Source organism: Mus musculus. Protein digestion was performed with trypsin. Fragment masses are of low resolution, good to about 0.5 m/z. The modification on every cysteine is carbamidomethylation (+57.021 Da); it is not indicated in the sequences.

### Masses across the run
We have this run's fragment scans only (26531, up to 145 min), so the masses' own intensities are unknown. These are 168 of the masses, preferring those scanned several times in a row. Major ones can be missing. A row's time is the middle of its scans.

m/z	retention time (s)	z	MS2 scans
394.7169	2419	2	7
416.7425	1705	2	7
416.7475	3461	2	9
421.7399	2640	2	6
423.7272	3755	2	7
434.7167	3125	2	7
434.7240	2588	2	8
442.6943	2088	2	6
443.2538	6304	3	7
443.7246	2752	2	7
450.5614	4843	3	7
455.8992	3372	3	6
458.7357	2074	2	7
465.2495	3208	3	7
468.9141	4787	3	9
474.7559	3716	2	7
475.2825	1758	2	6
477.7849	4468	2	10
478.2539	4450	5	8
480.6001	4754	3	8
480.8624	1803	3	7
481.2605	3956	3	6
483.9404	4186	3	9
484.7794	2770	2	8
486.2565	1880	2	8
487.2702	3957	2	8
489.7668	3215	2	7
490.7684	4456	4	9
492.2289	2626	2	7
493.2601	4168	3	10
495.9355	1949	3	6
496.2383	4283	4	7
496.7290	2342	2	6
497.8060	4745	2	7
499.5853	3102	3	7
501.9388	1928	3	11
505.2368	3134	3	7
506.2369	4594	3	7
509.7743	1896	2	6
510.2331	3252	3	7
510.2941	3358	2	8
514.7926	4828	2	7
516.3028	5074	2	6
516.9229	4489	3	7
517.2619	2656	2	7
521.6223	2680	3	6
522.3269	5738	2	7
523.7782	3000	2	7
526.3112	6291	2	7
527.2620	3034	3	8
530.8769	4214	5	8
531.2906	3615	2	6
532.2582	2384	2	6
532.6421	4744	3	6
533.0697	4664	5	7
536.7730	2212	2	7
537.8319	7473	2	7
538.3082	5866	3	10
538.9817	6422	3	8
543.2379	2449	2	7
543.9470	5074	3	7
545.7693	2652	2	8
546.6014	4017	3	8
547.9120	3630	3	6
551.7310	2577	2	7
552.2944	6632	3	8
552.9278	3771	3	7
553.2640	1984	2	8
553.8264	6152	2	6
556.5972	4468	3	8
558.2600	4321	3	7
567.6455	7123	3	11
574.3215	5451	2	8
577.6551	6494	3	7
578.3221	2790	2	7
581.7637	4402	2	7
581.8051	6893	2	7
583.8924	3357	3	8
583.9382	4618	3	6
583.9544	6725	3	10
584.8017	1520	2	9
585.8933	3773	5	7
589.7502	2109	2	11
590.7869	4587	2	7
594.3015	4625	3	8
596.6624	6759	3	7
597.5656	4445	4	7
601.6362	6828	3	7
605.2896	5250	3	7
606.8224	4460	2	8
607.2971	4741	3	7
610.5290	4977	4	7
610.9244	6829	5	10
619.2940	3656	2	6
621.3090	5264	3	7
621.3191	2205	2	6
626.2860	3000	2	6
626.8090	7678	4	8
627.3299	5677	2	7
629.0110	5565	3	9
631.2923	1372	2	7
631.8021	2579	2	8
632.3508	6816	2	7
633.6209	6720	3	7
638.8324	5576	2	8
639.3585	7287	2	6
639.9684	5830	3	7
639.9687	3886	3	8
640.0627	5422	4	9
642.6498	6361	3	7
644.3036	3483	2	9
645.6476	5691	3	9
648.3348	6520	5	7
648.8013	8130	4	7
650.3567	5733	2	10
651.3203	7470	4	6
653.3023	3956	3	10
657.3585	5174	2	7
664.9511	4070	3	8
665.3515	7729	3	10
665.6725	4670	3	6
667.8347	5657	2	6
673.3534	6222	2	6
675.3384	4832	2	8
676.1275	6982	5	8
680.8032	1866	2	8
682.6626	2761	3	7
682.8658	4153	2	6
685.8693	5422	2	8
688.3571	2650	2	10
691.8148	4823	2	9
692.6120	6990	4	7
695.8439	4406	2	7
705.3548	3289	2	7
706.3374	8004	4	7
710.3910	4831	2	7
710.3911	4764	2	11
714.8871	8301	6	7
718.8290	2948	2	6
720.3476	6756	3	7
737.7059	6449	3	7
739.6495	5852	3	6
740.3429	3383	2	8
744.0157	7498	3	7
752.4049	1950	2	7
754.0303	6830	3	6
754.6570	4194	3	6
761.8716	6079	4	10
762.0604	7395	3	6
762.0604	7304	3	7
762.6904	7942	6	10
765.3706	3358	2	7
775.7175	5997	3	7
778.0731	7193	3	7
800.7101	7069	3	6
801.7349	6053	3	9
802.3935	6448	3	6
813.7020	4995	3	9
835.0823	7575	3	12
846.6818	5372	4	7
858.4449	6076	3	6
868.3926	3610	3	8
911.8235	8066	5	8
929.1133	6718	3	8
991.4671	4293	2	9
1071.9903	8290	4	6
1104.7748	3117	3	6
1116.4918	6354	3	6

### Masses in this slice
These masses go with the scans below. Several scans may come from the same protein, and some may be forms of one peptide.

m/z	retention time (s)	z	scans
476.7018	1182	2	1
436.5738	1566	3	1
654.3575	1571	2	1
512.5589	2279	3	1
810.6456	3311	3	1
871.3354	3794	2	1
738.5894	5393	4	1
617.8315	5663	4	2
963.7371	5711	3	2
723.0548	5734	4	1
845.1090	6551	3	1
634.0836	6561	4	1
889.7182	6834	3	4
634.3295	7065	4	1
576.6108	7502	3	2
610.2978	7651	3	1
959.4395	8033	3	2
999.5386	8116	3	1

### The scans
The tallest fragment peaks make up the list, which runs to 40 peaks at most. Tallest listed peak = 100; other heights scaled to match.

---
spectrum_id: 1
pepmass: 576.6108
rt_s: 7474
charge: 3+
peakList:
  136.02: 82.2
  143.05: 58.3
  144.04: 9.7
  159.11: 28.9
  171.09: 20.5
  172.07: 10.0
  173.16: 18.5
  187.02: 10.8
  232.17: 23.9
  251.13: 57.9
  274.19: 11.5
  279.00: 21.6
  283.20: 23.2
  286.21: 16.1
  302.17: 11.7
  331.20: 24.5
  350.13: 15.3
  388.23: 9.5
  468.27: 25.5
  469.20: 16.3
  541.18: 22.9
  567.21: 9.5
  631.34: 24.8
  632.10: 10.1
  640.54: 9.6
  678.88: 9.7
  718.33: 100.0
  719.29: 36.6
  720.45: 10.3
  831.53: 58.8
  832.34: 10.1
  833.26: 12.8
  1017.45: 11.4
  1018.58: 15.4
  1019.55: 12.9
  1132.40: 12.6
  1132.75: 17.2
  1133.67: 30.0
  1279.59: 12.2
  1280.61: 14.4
Labelled peaks: 136.02 = immonium Y, 143.05 = a(2), 159.11 = immonium W, 171.09 = b(2), 232.17 = y(2), 286.21 = b(3), 331.20 = y(3), 468.27 = y(4), 567.21 = y(9)(2+), 631.34 = y(5), 640.54 = y(10)(2+), 718.33 = y(6), 719.29 = y(6)+i, 831.53 = y(7), 832.34 = y(7)+i, 1017.45 = y(8), 1279.59 = y(10)
Interpretation: VAN(deam)YFDWISYHVGR [probable, 90%]
Source protein: Complement factor I (Cfi, Q61129)

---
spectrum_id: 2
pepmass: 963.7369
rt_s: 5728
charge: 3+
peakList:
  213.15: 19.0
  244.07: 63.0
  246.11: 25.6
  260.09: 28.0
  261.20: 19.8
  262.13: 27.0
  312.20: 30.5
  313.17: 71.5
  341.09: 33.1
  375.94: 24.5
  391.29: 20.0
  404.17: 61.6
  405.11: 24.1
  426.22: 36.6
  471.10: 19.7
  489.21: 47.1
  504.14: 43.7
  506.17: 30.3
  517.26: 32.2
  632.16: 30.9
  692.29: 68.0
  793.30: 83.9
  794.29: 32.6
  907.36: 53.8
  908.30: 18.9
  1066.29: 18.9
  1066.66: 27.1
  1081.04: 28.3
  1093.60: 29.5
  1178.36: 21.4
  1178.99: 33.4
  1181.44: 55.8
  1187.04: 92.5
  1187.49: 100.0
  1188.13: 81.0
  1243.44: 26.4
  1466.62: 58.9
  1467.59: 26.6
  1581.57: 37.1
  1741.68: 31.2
Labelled peaks: 244.07 = b(3), 262.13 = y(2), 391.29 = y(3), 404.17 = b(4), 489.21 = y(4)-NH3 or a(5), 506.17 = y(4), 517.26 = b(5), 692.29 = y(6), 793.30 = y(7), 794.29 = y(7)+i, 1066.29 = y(9), 1081.04 = y(18)(2+), 1178.36 = y(20)-NH3(2+) or y(20)-H2O(2+), 1181.44 = y(10), 1187.04 = y(20)(2+), 1243.44 = y(21)(2+), 1466.62 = y(13), 1467.59 = y(13)+i, 1581.57 = y(14), 1741.68 = y(15)
Interpretation: SGVCIPDQYKCN(deam)GEVDCITGEDESR [probable, 95%]
Source protein: Complement factor I (Cfi, Q61129)

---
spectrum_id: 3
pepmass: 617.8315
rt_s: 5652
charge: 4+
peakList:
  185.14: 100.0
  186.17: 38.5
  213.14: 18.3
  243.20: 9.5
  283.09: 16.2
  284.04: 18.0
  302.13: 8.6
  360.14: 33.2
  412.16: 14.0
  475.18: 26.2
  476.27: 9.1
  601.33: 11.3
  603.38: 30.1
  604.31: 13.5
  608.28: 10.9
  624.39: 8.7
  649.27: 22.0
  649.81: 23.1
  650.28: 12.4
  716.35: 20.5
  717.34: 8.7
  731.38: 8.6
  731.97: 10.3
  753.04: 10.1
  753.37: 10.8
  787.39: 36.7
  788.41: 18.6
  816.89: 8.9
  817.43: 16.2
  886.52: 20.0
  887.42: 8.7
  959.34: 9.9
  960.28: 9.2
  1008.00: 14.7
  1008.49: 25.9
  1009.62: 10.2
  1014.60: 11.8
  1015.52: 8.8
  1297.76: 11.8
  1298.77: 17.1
Labelled peaks: 185.14 = a(2), 213.14 = b(2), 302.13 = y(5)(2+), 360.14 = y(3), 475.18 = y(4), 476.27 = y(4)+i, 603.38 = y(5), 604.31 = y(5)+i, 649.81 = y(11)(2+), 716.35 = y(6), 717.34 = y(6)+i, 731.38 = y(12)(2+), 753.04 = y(21)(3+), 787.39 = y(7), 816.89 = y(14)(2+), 886.52 = y(8), 887.42 = y(8)+i, 959.34 = y(17)(2+), 1008.00 = y(18)(2+), 1008.49 = b(11), 1009.62 = b(11)+i, 1014.60 = y(9), 1015.52 = y(9)+i, 1297.76 = y(11)
Interpretation: VIGGKPANVGDYPWQVAIKDGQR [secure, 99%]
Source protein: Complement factor I (Cfi, Q61129)

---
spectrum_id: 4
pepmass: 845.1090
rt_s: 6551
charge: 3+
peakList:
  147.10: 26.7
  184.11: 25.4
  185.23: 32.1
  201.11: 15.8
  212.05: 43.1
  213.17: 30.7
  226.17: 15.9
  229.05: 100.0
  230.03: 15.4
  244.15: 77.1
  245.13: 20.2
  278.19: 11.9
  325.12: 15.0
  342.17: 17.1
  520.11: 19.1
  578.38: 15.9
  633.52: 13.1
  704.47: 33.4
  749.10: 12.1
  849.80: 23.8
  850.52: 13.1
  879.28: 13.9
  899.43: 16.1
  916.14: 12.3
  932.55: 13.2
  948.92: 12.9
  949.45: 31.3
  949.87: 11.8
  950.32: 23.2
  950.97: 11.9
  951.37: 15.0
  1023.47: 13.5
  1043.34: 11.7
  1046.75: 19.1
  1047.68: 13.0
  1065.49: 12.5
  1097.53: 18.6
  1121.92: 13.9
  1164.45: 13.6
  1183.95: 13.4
Labelled peaks: 147.10 = y(1), 185.23 = a(2), 278.19 = y(2), 578.38 = b(5), 633.52 = y(5), 704.47 = y(6), 932.55 = y(8), 950.97 = b(17)(2+), 1023.47 = b(9)-NH3, 1043.34 = y(18)(2+)
Interpretation: VIVHEKYNGATFQNDIALIEMK [probable, 90%]
Source protein: Complement factor I (Cfi, Q61129)

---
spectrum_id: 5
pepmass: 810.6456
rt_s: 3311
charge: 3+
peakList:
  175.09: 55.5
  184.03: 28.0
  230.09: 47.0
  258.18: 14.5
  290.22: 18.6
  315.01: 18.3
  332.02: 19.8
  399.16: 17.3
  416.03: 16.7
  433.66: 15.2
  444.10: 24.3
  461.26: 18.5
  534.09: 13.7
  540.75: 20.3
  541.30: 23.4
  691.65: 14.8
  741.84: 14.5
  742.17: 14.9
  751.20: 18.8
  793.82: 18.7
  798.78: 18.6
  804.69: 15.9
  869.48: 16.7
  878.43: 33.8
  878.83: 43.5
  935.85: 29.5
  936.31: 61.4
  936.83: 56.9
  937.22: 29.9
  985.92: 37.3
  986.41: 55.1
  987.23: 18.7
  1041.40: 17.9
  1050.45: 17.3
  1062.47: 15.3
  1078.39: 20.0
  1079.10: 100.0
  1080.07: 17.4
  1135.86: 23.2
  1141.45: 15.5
Labelled peaks: 175.09 = y(1), 258.18 = b(2)-NH3, 290.22 = y(2), 315.01 = b(3)-NH3, 332.02 = b(3), 444.10 = b(4)-NH3, 461.26 = b(4), 540.75 = y(8)(2+), 691.65 = y(11)(2+), 742.17 = y(12)(2+), 798.78 = y(13)(2+), 804.69 = p-H2O(3+), 869.48 = y(14)-H2O(2+), 878.83 = y(14)(2+), 936.31 = y(15)(2+), 1078.39 = y(18)(2+), 1135.86 = y(19)(2+)
Interpretation: CNGEVDCITGEDESRCEEDR [secure, 99%]
Source protein: Complement factor I (Cfi, Q61129)

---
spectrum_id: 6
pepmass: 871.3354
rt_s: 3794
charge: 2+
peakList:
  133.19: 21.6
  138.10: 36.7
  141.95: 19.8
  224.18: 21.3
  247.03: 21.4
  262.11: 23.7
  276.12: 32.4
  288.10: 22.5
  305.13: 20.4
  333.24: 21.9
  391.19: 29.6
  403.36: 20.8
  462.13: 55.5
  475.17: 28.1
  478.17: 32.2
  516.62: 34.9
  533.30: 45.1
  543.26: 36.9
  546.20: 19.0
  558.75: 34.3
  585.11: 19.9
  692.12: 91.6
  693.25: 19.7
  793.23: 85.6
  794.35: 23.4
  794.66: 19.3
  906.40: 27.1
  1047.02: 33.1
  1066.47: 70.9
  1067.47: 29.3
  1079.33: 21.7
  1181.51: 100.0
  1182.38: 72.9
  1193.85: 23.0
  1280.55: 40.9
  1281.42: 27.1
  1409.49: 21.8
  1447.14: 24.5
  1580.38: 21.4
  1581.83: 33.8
Compared with scan 2, this peptide measures about 1147.53 Da lighter. The peaks in common include scan 2's y(2), y(3), y(6), y(7), y(9), y(10) and y(14).
Labelled peaks: 133.19 = a(1), 262.11 = y(2), 276.12 = b(2), 305.13 = a(3), 333.24 = b(3), 391.19 = y(3), 462.13 = b(4), 543.26 = b(5)-H2O, 692.12 = y(6), 693.25 = y(6)+i, 793.23 = y(7), 794.35 = y(7)+i, 906.40 = y(8), 1066.47 = y(9), 1067.47 = y(9)+i, 1079.33 = a(10), 1181.51 = y(10), 1182.38 = y(10)+i, 1280.55 = y(11), 1281.42 = y(11)+i, 1409.49 = y(12), 1581.83 = y(14)
Interpretation: CN(deam)GEVDCITGEDESR [secure, 99%]
Source protein: Complement factor I (Cfi, Q61129)

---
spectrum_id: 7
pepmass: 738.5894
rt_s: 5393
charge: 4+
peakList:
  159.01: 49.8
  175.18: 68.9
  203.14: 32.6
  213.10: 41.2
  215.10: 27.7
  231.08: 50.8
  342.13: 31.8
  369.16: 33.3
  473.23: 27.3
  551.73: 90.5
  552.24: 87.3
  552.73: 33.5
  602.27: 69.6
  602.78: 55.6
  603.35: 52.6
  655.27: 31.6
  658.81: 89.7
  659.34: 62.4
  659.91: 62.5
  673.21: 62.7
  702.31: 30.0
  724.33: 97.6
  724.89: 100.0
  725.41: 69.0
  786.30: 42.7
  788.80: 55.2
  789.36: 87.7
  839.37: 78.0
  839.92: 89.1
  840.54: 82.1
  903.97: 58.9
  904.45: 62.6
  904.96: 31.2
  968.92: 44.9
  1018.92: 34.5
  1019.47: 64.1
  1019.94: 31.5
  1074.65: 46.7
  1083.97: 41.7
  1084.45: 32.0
Labelled peaks: 159.01 = b(2), 175.18 = y(1), 473.23 = b(5), 673.21 = b(7), 702.31 = y(5), 786.30 = b(8), 789.36 = y(13)(2+), 839.37 = y(14)(2+), 903.97 = y(15)(2+), 968.92 = y(16)(2+), 1018.92 = y(17)(2+), 1083.97 = y(18)(2+)
Interpretation: SAQGEAEIETEETEMLTPGMDNERKR [secure, 99%]
Source protein: Complement factor I (Cfi, Q61129)

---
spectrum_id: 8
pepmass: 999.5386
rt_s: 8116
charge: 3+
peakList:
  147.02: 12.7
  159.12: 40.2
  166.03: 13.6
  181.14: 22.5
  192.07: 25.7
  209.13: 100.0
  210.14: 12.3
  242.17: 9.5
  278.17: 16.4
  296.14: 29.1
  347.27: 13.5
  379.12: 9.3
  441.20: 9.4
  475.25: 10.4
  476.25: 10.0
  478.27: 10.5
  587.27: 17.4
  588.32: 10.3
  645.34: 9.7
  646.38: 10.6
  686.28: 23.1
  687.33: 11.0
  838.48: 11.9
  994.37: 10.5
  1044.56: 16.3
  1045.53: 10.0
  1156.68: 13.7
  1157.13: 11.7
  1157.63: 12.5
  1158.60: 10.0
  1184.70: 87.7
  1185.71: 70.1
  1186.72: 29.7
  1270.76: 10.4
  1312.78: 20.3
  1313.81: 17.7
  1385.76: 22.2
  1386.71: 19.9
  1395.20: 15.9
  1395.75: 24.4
Labelled peaks: 147.02 = y(1), 159.12 = immonium W, 181.14 = a(2), 209.13 = b(2), 278.17 = b(3)-H2O, 296.14 = b(3), 347.27 = y(3), 441.20 = b(4)-H2O, 475.25 = y(4), 587.27 = b(5), 645.34 = y(6), 686.28 = b(6), 687.33 = b(6)+i, 1044.56 = b(9), 1045.53 = b(9)+i, 1184.70 = y(11), 1185.71 = y(11)+i, 1270.76 = b(11), 1312.78 = y(12), 1313.81 = y(12)+i, 1385.76 = b(12), 1386.71 = b(12)+i, 1395.20 = y(24)(2+)
Interpretation: AHSYQVWTALLDWLKPNSQLGIQTVK [secure, 99%]
Source protein: Complement factor I (Cfi, Q61129)

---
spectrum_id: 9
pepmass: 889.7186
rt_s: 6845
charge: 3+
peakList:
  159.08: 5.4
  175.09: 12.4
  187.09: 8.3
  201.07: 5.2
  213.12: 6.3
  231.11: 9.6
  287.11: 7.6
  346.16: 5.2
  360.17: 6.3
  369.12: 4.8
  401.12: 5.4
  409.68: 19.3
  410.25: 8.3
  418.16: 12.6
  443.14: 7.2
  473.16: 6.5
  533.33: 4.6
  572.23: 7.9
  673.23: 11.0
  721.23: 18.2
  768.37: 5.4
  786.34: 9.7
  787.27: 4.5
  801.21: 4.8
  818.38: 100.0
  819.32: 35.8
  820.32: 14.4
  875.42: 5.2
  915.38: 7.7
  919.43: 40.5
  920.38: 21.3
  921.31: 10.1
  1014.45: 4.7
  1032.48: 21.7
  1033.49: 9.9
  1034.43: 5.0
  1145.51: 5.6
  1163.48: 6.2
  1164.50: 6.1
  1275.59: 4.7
Compared with scan 7, this peptide measures about 284.19 Da lighter. The peaks in common include scan 7's b(2), b(5), b(7), b(8) and y(1). Shifted by that mass: scan 7's y(5) to 418.16 (y(3) here).
Labelled peaks: 159.08 = b(2), 175.09 = y(1), 401.12 = y(3)-NH3, 409.68 = y(7)(2+), 418.16 = y(3), 473.16 = b(5), 533.33 = y(4), 673.23 = b(7), 721.23 = y(6), 768.37 = b(8)-H2O, 786.34 = b(8), 787.27 = b(8)+i, 801.21 = y(7)-NH3, 818.38 = y(7) or b(15)(2+), 915.38 = b(9), 919.43 = y(8), 920.38 = y(8)+i, 1014.45 = y(9)-H2O, 1032.48 = y(9), 1033.49 = y(9)+i, 1163.48 = y(10), 1275.59 = y(11)-NH3
Interpretation: SAQGEAEIETEETEMLTPGMDNER [secure, 99%]
Source protein: Complement factor I (Cfi, Q61129)

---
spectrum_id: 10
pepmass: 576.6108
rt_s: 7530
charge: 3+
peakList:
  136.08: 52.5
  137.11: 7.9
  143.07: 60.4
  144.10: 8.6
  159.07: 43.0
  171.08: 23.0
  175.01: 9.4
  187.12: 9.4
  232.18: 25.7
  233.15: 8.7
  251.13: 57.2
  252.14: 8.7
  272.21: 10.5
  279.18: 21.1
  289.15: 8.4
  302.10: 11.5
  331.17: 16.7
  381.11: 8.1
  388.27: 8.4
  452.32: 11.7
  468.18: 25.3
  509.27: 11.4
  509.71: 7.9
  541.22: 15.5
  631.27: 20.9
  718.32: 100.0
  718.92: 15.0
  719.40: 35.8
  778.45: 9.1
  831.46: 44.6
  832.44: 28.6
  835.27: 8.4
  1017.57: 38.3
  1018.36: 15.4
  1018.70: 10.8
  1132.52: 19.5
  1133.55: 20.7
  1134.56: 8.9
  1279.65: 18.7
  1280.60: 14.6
The same precursor as scan 1. Shared peaks include scan 1's y(2), y(3), y(4), y(5), y(6), y(7), y(8) and y(10).
Labelled peaks: 136.08 = immonium Y, 143.07 = a(2), 159.07 = immonium W, 171.08 = b(2), 175.01 = y(1), 232.18 = y(2), 331.17 = y(3), 468.18 = y(4), 509.27 = y(8)(2+), 631.27 = y(5), 718.32 = y(6), 831.46 = y(7), 832.44 = y(7)+i, 1017.57 = y(8), 1132.52 = y(9), 1279.65 = y(10), 1280.60 = y(10)+i
Interpretation: VAN(deam)YFDWISYHVGR [probable, 90%]
Source protein: Complement factor I (Cfi, Q61129)

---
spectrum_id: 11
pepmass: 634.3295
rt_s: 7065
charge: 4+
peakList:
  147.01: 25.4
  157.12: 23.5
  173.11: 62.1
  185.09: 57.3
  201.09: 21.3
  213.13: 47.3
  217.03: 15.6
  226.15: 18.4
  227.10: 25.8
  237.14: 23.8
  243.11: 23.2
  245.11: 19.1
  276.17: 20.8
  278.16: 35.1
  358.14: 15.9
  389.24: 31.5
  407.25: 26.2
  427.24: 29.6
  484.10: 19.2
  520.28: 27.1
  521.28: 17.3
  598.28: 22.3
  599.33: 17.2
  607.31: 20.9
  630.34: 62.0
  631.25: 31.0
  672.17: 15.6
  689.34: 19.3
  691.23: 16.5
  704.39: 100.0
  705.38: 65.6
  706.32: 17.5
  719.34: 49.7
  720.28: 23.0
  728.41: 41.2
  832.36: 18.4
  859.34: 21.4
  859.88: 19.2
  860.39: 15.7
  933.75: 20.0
Against scan 4, this peptide measures about 0.98 Da heavier. Shared peaks include that scan's y(1), y(2) and y(6).
Labelled peaks: 147.01 = y(1), 185.09 = a(2), 213.13 = b(2), 278.16 = y(2), 407.25 = y(3), 520.28 = y(4), 598.28 = b(11)-H2O(2+), 607.31 = b(11)(2+), 704.39 = y(6), 859.34 = b(15)(2+)
Interpretation: VIVHEKYN(deam)GATFQNDIALIEMK [favoured, 80%]
Source protein: Complement factor I (Cfi, Q61129), if the peptide is right

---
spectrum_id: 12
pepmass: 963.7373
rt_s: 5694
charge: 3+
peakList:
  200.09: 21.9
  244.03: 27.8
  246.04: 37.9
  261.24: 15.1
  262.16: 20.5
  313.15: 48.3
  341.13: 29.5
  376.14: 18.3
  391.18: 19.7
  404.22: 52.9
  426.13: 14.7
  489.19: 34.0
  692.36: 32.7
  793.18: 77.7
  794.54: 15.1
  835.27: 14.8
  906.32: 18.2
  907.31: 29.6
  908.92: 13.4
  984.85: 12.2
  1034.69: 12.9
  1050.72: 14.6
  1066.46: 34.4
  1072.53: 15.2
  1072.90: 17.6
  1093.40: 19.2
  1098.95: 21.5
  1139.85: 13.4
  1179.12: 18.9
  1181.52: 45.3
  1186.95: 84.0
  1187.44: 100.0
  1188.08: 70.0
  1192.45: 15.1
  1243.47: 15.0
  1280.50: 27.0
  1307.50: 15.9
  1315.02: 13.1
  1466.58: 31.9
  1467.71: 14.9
The same precursor as scan 2. The peaks in common include scan 2's y(3), y(6), y(7), y(9), y(10), y(13), y(20)(2+) and y(21)(2+).
Labelled peaks: 244.03 = b(3), 262.16 = y(2), 376.14 = a(4), 391.18 = y(3), 404.22 = b(4), 489.19 = y(4)-NH3 or a(5), 692.36 = y(6), 793.18 = y(7), 906.32 = y(8), 1066.46 = y(9), 1181.52 = y(10), 1187.44 = y(20)(2+), 1192.45 = b(21)(2+), 1243.47 = y(21)(2+), 1280.50 = y(11), 1466.58 = y(13), 1467.71 = y(13)+i
Interpretation: SGVCIPDQYKCN(deam)GEVDCITGEDESR [probable, 85%]
Source protein: Complement factor I (Cfi, Q61129)

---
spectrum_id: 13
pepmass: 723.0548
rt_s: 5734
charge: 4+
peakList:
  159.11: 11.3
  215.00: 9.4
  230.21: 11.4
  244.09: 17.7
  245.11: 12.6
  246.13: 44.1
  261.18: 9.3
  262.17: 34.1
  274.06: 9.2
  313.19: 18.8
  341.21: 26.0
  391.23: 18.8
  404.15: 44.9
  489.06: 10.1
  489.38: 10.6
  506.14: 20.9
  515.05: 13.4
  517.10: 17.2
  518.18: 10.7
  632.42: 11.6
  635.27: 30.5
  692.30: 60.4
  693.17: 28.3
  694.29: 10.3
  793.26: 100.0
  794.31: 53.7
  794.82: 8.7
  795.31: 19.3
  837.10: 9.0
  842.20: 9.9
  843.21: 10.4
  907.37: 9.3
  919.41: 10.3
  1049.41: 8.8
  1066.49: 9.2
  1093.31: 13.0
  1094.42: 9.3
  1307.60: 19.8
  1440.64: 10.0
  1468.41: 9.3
Same neutral mass as scan 12, in a different charge state. The peaks in common include that scan's b(3), b(4), y(2), y(3), y(6), y(7) and y(9).
Labelled peaks: 244.09 = b(3), 262.17 = y(2), 391.23 = y(3), 404.15 = b(4), 506.14 = y(4), 517.10 = b(5), 635.27 = y(5), 692.30 = y(6), 693.17 = y(6)+i, 793.26 = y(7), 794.31 = y(7)+i, 1049.41 = y(9)-NH3 or b(18)(2+), 1066.49 = y(9)
Interpretation: SGVCIPDQYKCN(deam)GEVDCITGEDESR [favoured, 65%]
Source protein: Complement factor I (Cfi, Q61129), if the peptide is right

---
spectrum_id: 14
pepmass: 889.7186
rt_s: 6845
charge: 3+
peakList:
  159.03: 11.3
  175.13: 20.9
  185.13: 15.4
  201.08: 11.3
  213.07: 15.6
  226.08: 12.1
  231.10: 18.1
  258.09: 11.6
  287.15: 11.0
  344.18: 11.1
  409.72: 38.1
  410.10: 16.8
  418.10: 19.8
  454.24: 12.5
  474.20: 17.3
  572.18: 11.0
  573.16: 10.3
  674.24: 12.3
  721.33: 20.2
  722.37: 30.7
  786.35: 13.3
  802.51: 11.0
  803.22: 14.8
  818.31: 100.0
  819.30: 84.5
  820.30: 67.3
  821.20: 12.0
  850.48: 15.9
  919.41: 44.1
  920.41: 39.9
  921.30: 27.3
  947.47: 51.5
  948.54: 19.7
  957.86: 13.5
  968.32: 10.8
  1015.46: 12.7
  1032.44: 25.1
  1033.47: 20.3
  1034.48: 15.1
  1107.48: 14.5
Same precursor as scan 9 and at about the same time. Shared peaks include that scan's b(2), b(8), y(1), y(3), y(6), y(7)(2+), y(8) and y(9).
Labelled peaks: 159.03 = b(2), 175.13 = y(1), 287.15 = b(3), 344.18 = b(4), 409.72 = y(7)(2+), 418.10 = y(3), 721.33 = y(6), 786.35 = b(8), 818.31 = y(7), 919.41 = y(8), 1015.46 = y(9)-NH3, 1032.44 = y(9), 1033.47 = y(9)+i
Interpretation: SAQGEAEIETEETEMLTPGMDNER [probable, 90%]
Source protein: Complement factor I (Cfi, Q61129)

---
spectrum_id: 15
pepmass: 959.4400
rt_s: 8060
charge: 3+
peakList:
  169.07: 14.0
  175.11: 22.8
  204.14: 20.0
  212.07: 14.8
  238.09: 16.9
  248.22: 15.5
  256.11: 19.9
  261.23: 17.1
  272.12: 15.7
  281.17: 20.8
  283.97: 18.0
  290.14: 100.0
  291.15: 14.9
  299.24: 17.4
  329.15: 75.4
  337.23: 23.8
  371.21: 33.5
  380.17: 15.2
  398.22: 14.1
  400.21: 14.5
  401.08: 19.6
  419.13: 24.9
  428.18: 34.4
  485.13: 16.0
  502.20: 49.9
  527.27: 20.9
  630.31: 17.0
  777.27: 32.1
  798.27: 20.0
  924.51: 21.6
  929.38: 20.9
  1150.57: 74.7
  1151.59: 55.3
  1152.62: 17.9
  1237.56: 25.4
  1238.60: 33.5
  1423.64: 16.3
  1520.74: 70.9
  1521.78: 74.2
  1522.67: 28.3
Labelled peaks: 175.11 = y(1), 272.12 = y(2)-H2O or b(2)-H2O, 290.14 = y(2), 401.08 = b(3)-H2O, 419.13 = b(3), 485.13 = y(4)-NH3, 502.20 = y(4), 527.27 = y(8)(2+), 630.31 = y(5), 777.27 = y(6), 929.38 = b(8), 1150.57 = y(9), 1151.59 = y(9)+i, 1237.56 = y(10), 1423.64 = y(11), 1520.74 = y(12), 1521.78 = y(12)+i
Interpretation: ECELPNSVPACVPWSPYLFQPN(deam)DR [favoured, 80%]
Source protein: Complement factor I (Cfi, Q61129), if the peptide is right

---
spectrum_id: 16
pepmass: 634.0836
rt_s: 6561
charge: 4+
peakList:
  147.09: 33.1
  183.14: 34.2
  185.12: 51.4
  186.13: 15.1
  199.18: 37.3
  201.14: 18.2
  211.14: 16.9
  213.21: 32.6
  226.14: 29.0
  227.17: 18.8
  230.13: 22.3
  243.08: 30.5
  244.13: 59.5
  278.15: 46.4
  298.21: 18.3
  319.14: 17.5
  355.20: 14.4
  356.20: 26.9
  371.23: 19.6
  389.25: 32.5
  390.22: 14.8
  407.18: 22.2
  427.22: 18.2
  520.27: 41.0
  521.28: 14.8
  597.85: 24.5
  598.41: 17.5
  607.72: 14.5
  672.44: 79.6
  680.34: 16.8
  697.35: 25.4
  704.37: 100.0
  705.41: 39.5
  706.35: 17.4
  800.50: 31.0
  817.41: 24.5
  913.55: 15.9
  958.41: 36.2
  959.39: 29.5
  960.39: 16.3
The same neutral mass as scan 4, at another charge and at about the same time. Recurring here: scan 4's y(1), y(2) and y(6).
Labelled peaks: 147.09 = y(1), 185.12 = a(2), 213.21 = b(2), 278.15 = y(2), 407.18 = y(3), 520.27 = y(4), 521.28 = y(4)+i, 597.85 = b(11)-H2O(2+), 680.34 = b(12)(2+), 704.37 = y(6), 705.41 = y(6)+i, 817.41 = y(7)
Interpretation: VIVHEKYNGATFQNDIALIEMK [secure, 99%]
Source protein: Complement factor I (Cfi, Q61129)

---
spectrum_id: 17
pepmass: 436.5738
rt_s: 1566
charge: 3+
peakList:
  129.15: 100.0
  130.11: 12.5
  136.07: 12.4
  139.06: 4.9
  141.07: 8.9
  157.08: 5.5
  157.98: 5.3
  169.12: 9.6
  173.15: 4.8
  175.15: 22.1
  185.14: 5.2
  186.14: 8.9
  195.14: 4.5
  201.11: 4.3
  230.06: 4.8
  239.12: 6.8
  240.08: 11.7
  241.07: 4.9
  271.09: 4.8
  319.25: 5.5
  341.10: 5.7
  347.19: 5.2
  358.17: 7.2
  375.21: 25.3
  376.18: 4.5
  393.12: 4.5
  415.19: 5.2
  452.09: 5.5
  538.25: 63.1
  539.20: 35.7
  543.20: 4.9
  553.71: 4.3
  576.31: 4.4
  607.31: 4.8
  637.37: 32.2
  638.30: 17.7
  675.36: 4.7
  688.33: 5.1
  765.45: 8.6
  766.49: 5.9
Labelled peaks: 136.07 = immonium Y, 157.08 = y(1)-H2O, 169.12 = b(2)-NH3, 175.15 = y(1), 186.14 = b(2), 319.25 = y(5)(2+), 358.17 = y(3)-NH3, 375.21 = y(3), 376.18 = y(3)+i, 415.19 = b(4), 538.25 = y(4), 543.20 = b(5), 637.37 = y(5), 638.30 = y(5)+i, 765.45 = y(6)
Interpretation: GKDNQKVYSLR [secure, 99%]
Source protein: Complement factor I (Cfi, Q61129)

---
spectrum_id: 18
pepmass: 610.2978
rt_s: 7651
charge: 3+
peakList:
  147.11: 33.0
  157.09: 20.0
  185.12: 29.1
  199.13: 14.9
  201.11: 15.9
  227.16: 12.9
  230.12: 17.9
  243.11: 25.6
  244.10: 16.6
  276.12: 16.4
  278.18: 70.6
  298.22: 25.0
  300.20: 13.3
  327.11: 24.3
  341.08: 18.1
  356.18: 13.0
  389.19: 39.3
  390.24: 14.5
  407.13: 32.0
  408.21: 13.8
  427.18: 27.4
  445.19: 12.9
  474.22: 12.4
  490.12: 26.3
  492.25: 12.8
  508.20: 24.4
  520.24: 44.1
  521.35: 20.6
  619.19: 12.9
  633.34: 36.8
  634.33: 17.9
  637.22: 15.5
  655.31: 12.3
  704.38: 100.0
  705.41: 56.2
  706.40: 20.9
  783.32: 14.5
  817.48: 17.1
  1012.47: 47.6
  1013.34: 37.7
Compared with scan 4, the neutral mass is about 704.43 Da lighter. The peaks in common include scan 4's y(1), y(2), y(5) and y(6).
Labelled peaks: 147.11 = y(1), 278.18 = y(2), 389.19 = y(3)-H2O or b(4)-H2O, 407.13 = y(3) or b(4), 490.12 = b(5)-H2O, 508.20 = b(5), 520.24 = y(4), 521.35 = y(4)+i, 633.34 = y(5), 634.33 = y(5)+i, 637.22 = b(6)-H2O, 655.31 = b(6) or b(12)(2+), 704.38 = y(6), 705.41 = y(6)+i, 783.32 = b(7), 817.48 = y(7), 1012.47 = b(9), 1013.34 = b(9)+i
Interpretation: YN(deam)GATFQNDIALIEMK [probable, 95%]
Source protein: Complement factor I (Cfi, Q61129)

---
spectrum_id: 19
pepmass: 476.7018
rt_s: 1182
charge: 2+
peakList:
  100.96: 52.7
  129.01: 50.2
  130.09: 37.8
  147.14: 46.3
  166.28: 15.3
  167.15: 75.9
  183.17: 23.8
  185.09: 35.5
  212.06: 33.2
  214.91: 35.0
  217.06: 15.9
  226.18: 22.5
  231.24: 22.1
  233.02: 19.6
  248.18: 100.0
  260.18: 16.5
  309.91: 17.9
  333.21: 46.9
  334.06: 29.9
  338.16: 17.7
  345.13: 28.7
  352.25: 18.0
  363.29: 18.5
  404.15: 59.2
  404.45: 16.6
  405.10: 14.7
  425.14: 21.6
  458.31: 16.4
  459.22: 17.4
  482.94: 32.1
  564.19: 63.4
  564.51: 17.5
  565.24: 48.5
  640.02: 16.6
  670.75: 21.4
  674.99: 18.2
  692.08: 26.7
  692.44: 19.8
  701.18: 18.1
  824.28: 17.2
Labelled peaks: 233.02 = a(2), 333.21 = y(3), 404.15 = y(4), 564.19 = y(5), 692.08 = y(6)
Interpretation: EMQCAGTR [probable, 90%]
Source protein: Complement factor I (Cfi, Q61129)

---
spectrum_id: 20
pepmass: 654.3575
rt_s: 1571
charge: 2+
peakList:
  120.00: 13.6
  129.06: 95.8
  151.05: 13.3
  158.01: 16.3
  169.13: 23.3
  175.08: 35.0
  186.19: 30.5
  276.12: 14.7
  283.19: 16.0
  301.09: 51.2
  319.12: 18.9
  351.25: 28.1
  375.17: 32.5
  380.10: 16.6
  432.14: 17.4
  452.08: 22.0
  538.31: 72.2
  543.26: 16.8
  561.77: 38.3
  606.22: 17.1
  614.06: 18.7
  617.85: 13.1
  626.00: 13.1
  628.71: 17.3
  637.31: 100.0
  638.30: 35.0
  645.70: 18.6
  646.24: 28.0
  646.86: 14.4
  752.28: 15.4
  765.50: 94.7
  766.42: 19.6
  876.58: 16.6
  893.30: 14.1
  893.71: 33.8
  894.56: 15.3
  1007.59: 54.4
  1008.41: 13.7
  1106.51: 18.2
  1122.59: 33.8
The same neutral mass as scan 17, in a different charge state and at about the same time. The peaks in common include scan 17's b(2), b(5), y(1), y(3), y(4), y(5), y(5)(2+) and y(6).
Labelled peaks: 158.01 = y(1)-NH3 or a(2), 169.13 = b(2)-NH3, 175.08 = y(1), 186.19 = b(2), 283.19 = b(3)-H2O, 301.09 = b(3), 319.12 = y(5)(2+), 375.17 = y(3), 538.31 = y(4), 543.26 = b(5), 561.77 = y(9)(2+), 626.00 = y(10)(2+), 637.31 = y(5), 638.30 = y(5)+i, 765.50 = y(6), 766.42 = y(6)+i, 876.58 = y(7)-NH3, 893.71 = y(7), 894.56 = y(7)+i, 1007.59 = y(8), 1008.41 = y(8)+i, 1122.59 = y(9)
Interpretation: GKDNQKVYSLR [secure, 99%]
Source protein: Complement factor I (Cfi, Q61129)

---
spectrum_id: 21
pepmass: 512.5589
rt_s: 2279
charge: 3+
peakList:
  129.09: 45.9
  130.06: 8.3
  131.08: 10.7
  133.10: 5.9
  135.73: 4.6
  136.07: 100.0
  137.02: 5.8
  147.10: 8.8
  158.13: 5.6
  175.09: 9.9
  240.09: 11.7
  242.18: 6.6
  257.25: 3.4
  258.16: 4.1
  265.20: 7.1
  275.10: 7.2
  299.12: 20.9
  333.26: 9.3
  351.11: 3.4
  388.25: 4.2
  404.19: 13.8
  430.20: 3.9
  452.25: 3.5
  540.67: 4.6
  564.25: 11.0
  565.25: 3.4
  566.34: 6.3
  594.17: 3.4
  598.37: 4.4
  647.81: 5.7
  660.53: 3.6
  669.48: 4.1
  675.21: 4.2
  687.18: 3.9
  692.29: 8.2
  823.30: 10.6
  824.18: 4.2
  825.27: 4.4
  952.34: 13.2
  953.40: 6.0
Against scan 19, the neutral mass is about 583.27 Da heavier. The peaks in common include that scan's y(3), y(4), y(5) and y(6).
Labelled peaks: 136.07 = immonium Y, 175.09 = y(1), 258.16 = y(2)-H2O, 299.12 = a(2), 333.26 = y(3), 404.19 = y(4), 540.67 = y(9)(2+), 564.25 = y(5), 565.25 = y(5)+i, 692.29 = y(6), 823.30 = y(7), 824.18 = y(7)+i, 952.34 = y(8), 953.40 = y(8)+i
Interpretation: YYEKEMQCAGTR [secure, 99%]
Source protein: Complement factor I (Cfi, Q61129)

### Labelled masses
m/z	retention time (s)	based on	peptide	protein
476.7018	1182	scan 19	EMQCAGTR	Cfi
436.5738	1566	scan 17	GKDNQKVYSLR	Cfi
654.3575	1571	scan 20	GKDNQKVYSLR	Cfi
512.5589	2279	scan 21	YYEKEMQCAGTR	Cfi
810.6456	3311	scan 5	CNGEVDCITGEDESRCEEDR	Cfi
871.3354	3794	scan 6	CN(deam)GEVDCITGEDESR	Cfi
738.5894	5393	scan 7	SAQGEAEIETEETEMLTPGMDNERKR	Cfi
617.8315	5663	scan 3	VIGGKPANVGDYPWQVAIKDGQR	Cfi
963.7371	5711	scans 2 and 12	SGVCIPDQYKCN(deam)GEVDCITGEDESR	Cfi
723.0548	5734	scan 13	SGVCIPDQYKCN(deam)GEVDCITGEDESR (uncertain)	Cfi, if the peptide is right
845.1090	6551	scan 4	VIVHEKYNGATFQNDIALIEMK	Cfi
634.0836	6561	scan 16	VIVHEKYNGATFQNDIALIEMK	Cfi
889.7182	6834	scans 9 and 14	SAQGEAEIETEETEMLTPGMDNER	Cfi
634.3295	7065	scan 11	VIVHEKYN(deam)GATFQNDIALIEMK (uncertain)	Cfi, if the peptide is right
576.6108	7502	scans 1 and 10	VAN(deam)YFDWISYHVGR	Cfi
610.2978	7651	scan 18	YN(deam)GATFQNDIALIEMK	Cfi
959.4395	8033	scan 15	ECELPNSVPACVPWSPYLFQPN(deam)DR (uncertain)	Cfi, if the peptide is right
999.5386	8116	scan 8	AHSYQVWTALLDWLKPNSQLGIQTVK	Cfi

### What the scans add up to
- Scans 1, 2, 3, 4, 5, 6, 7, 8, 9, 10, 12, 14, 16, 17, 18, 19, 20 and 21: 13 peptides of Complement factor I (Cfi, Q61129). These scans cover residues 273-302, 313-338, 361-383, 408-433, 435-456, 495-505, 523-534 and 582-595 of its 603 residues. Scans 11, 13 and 15 may belong here too.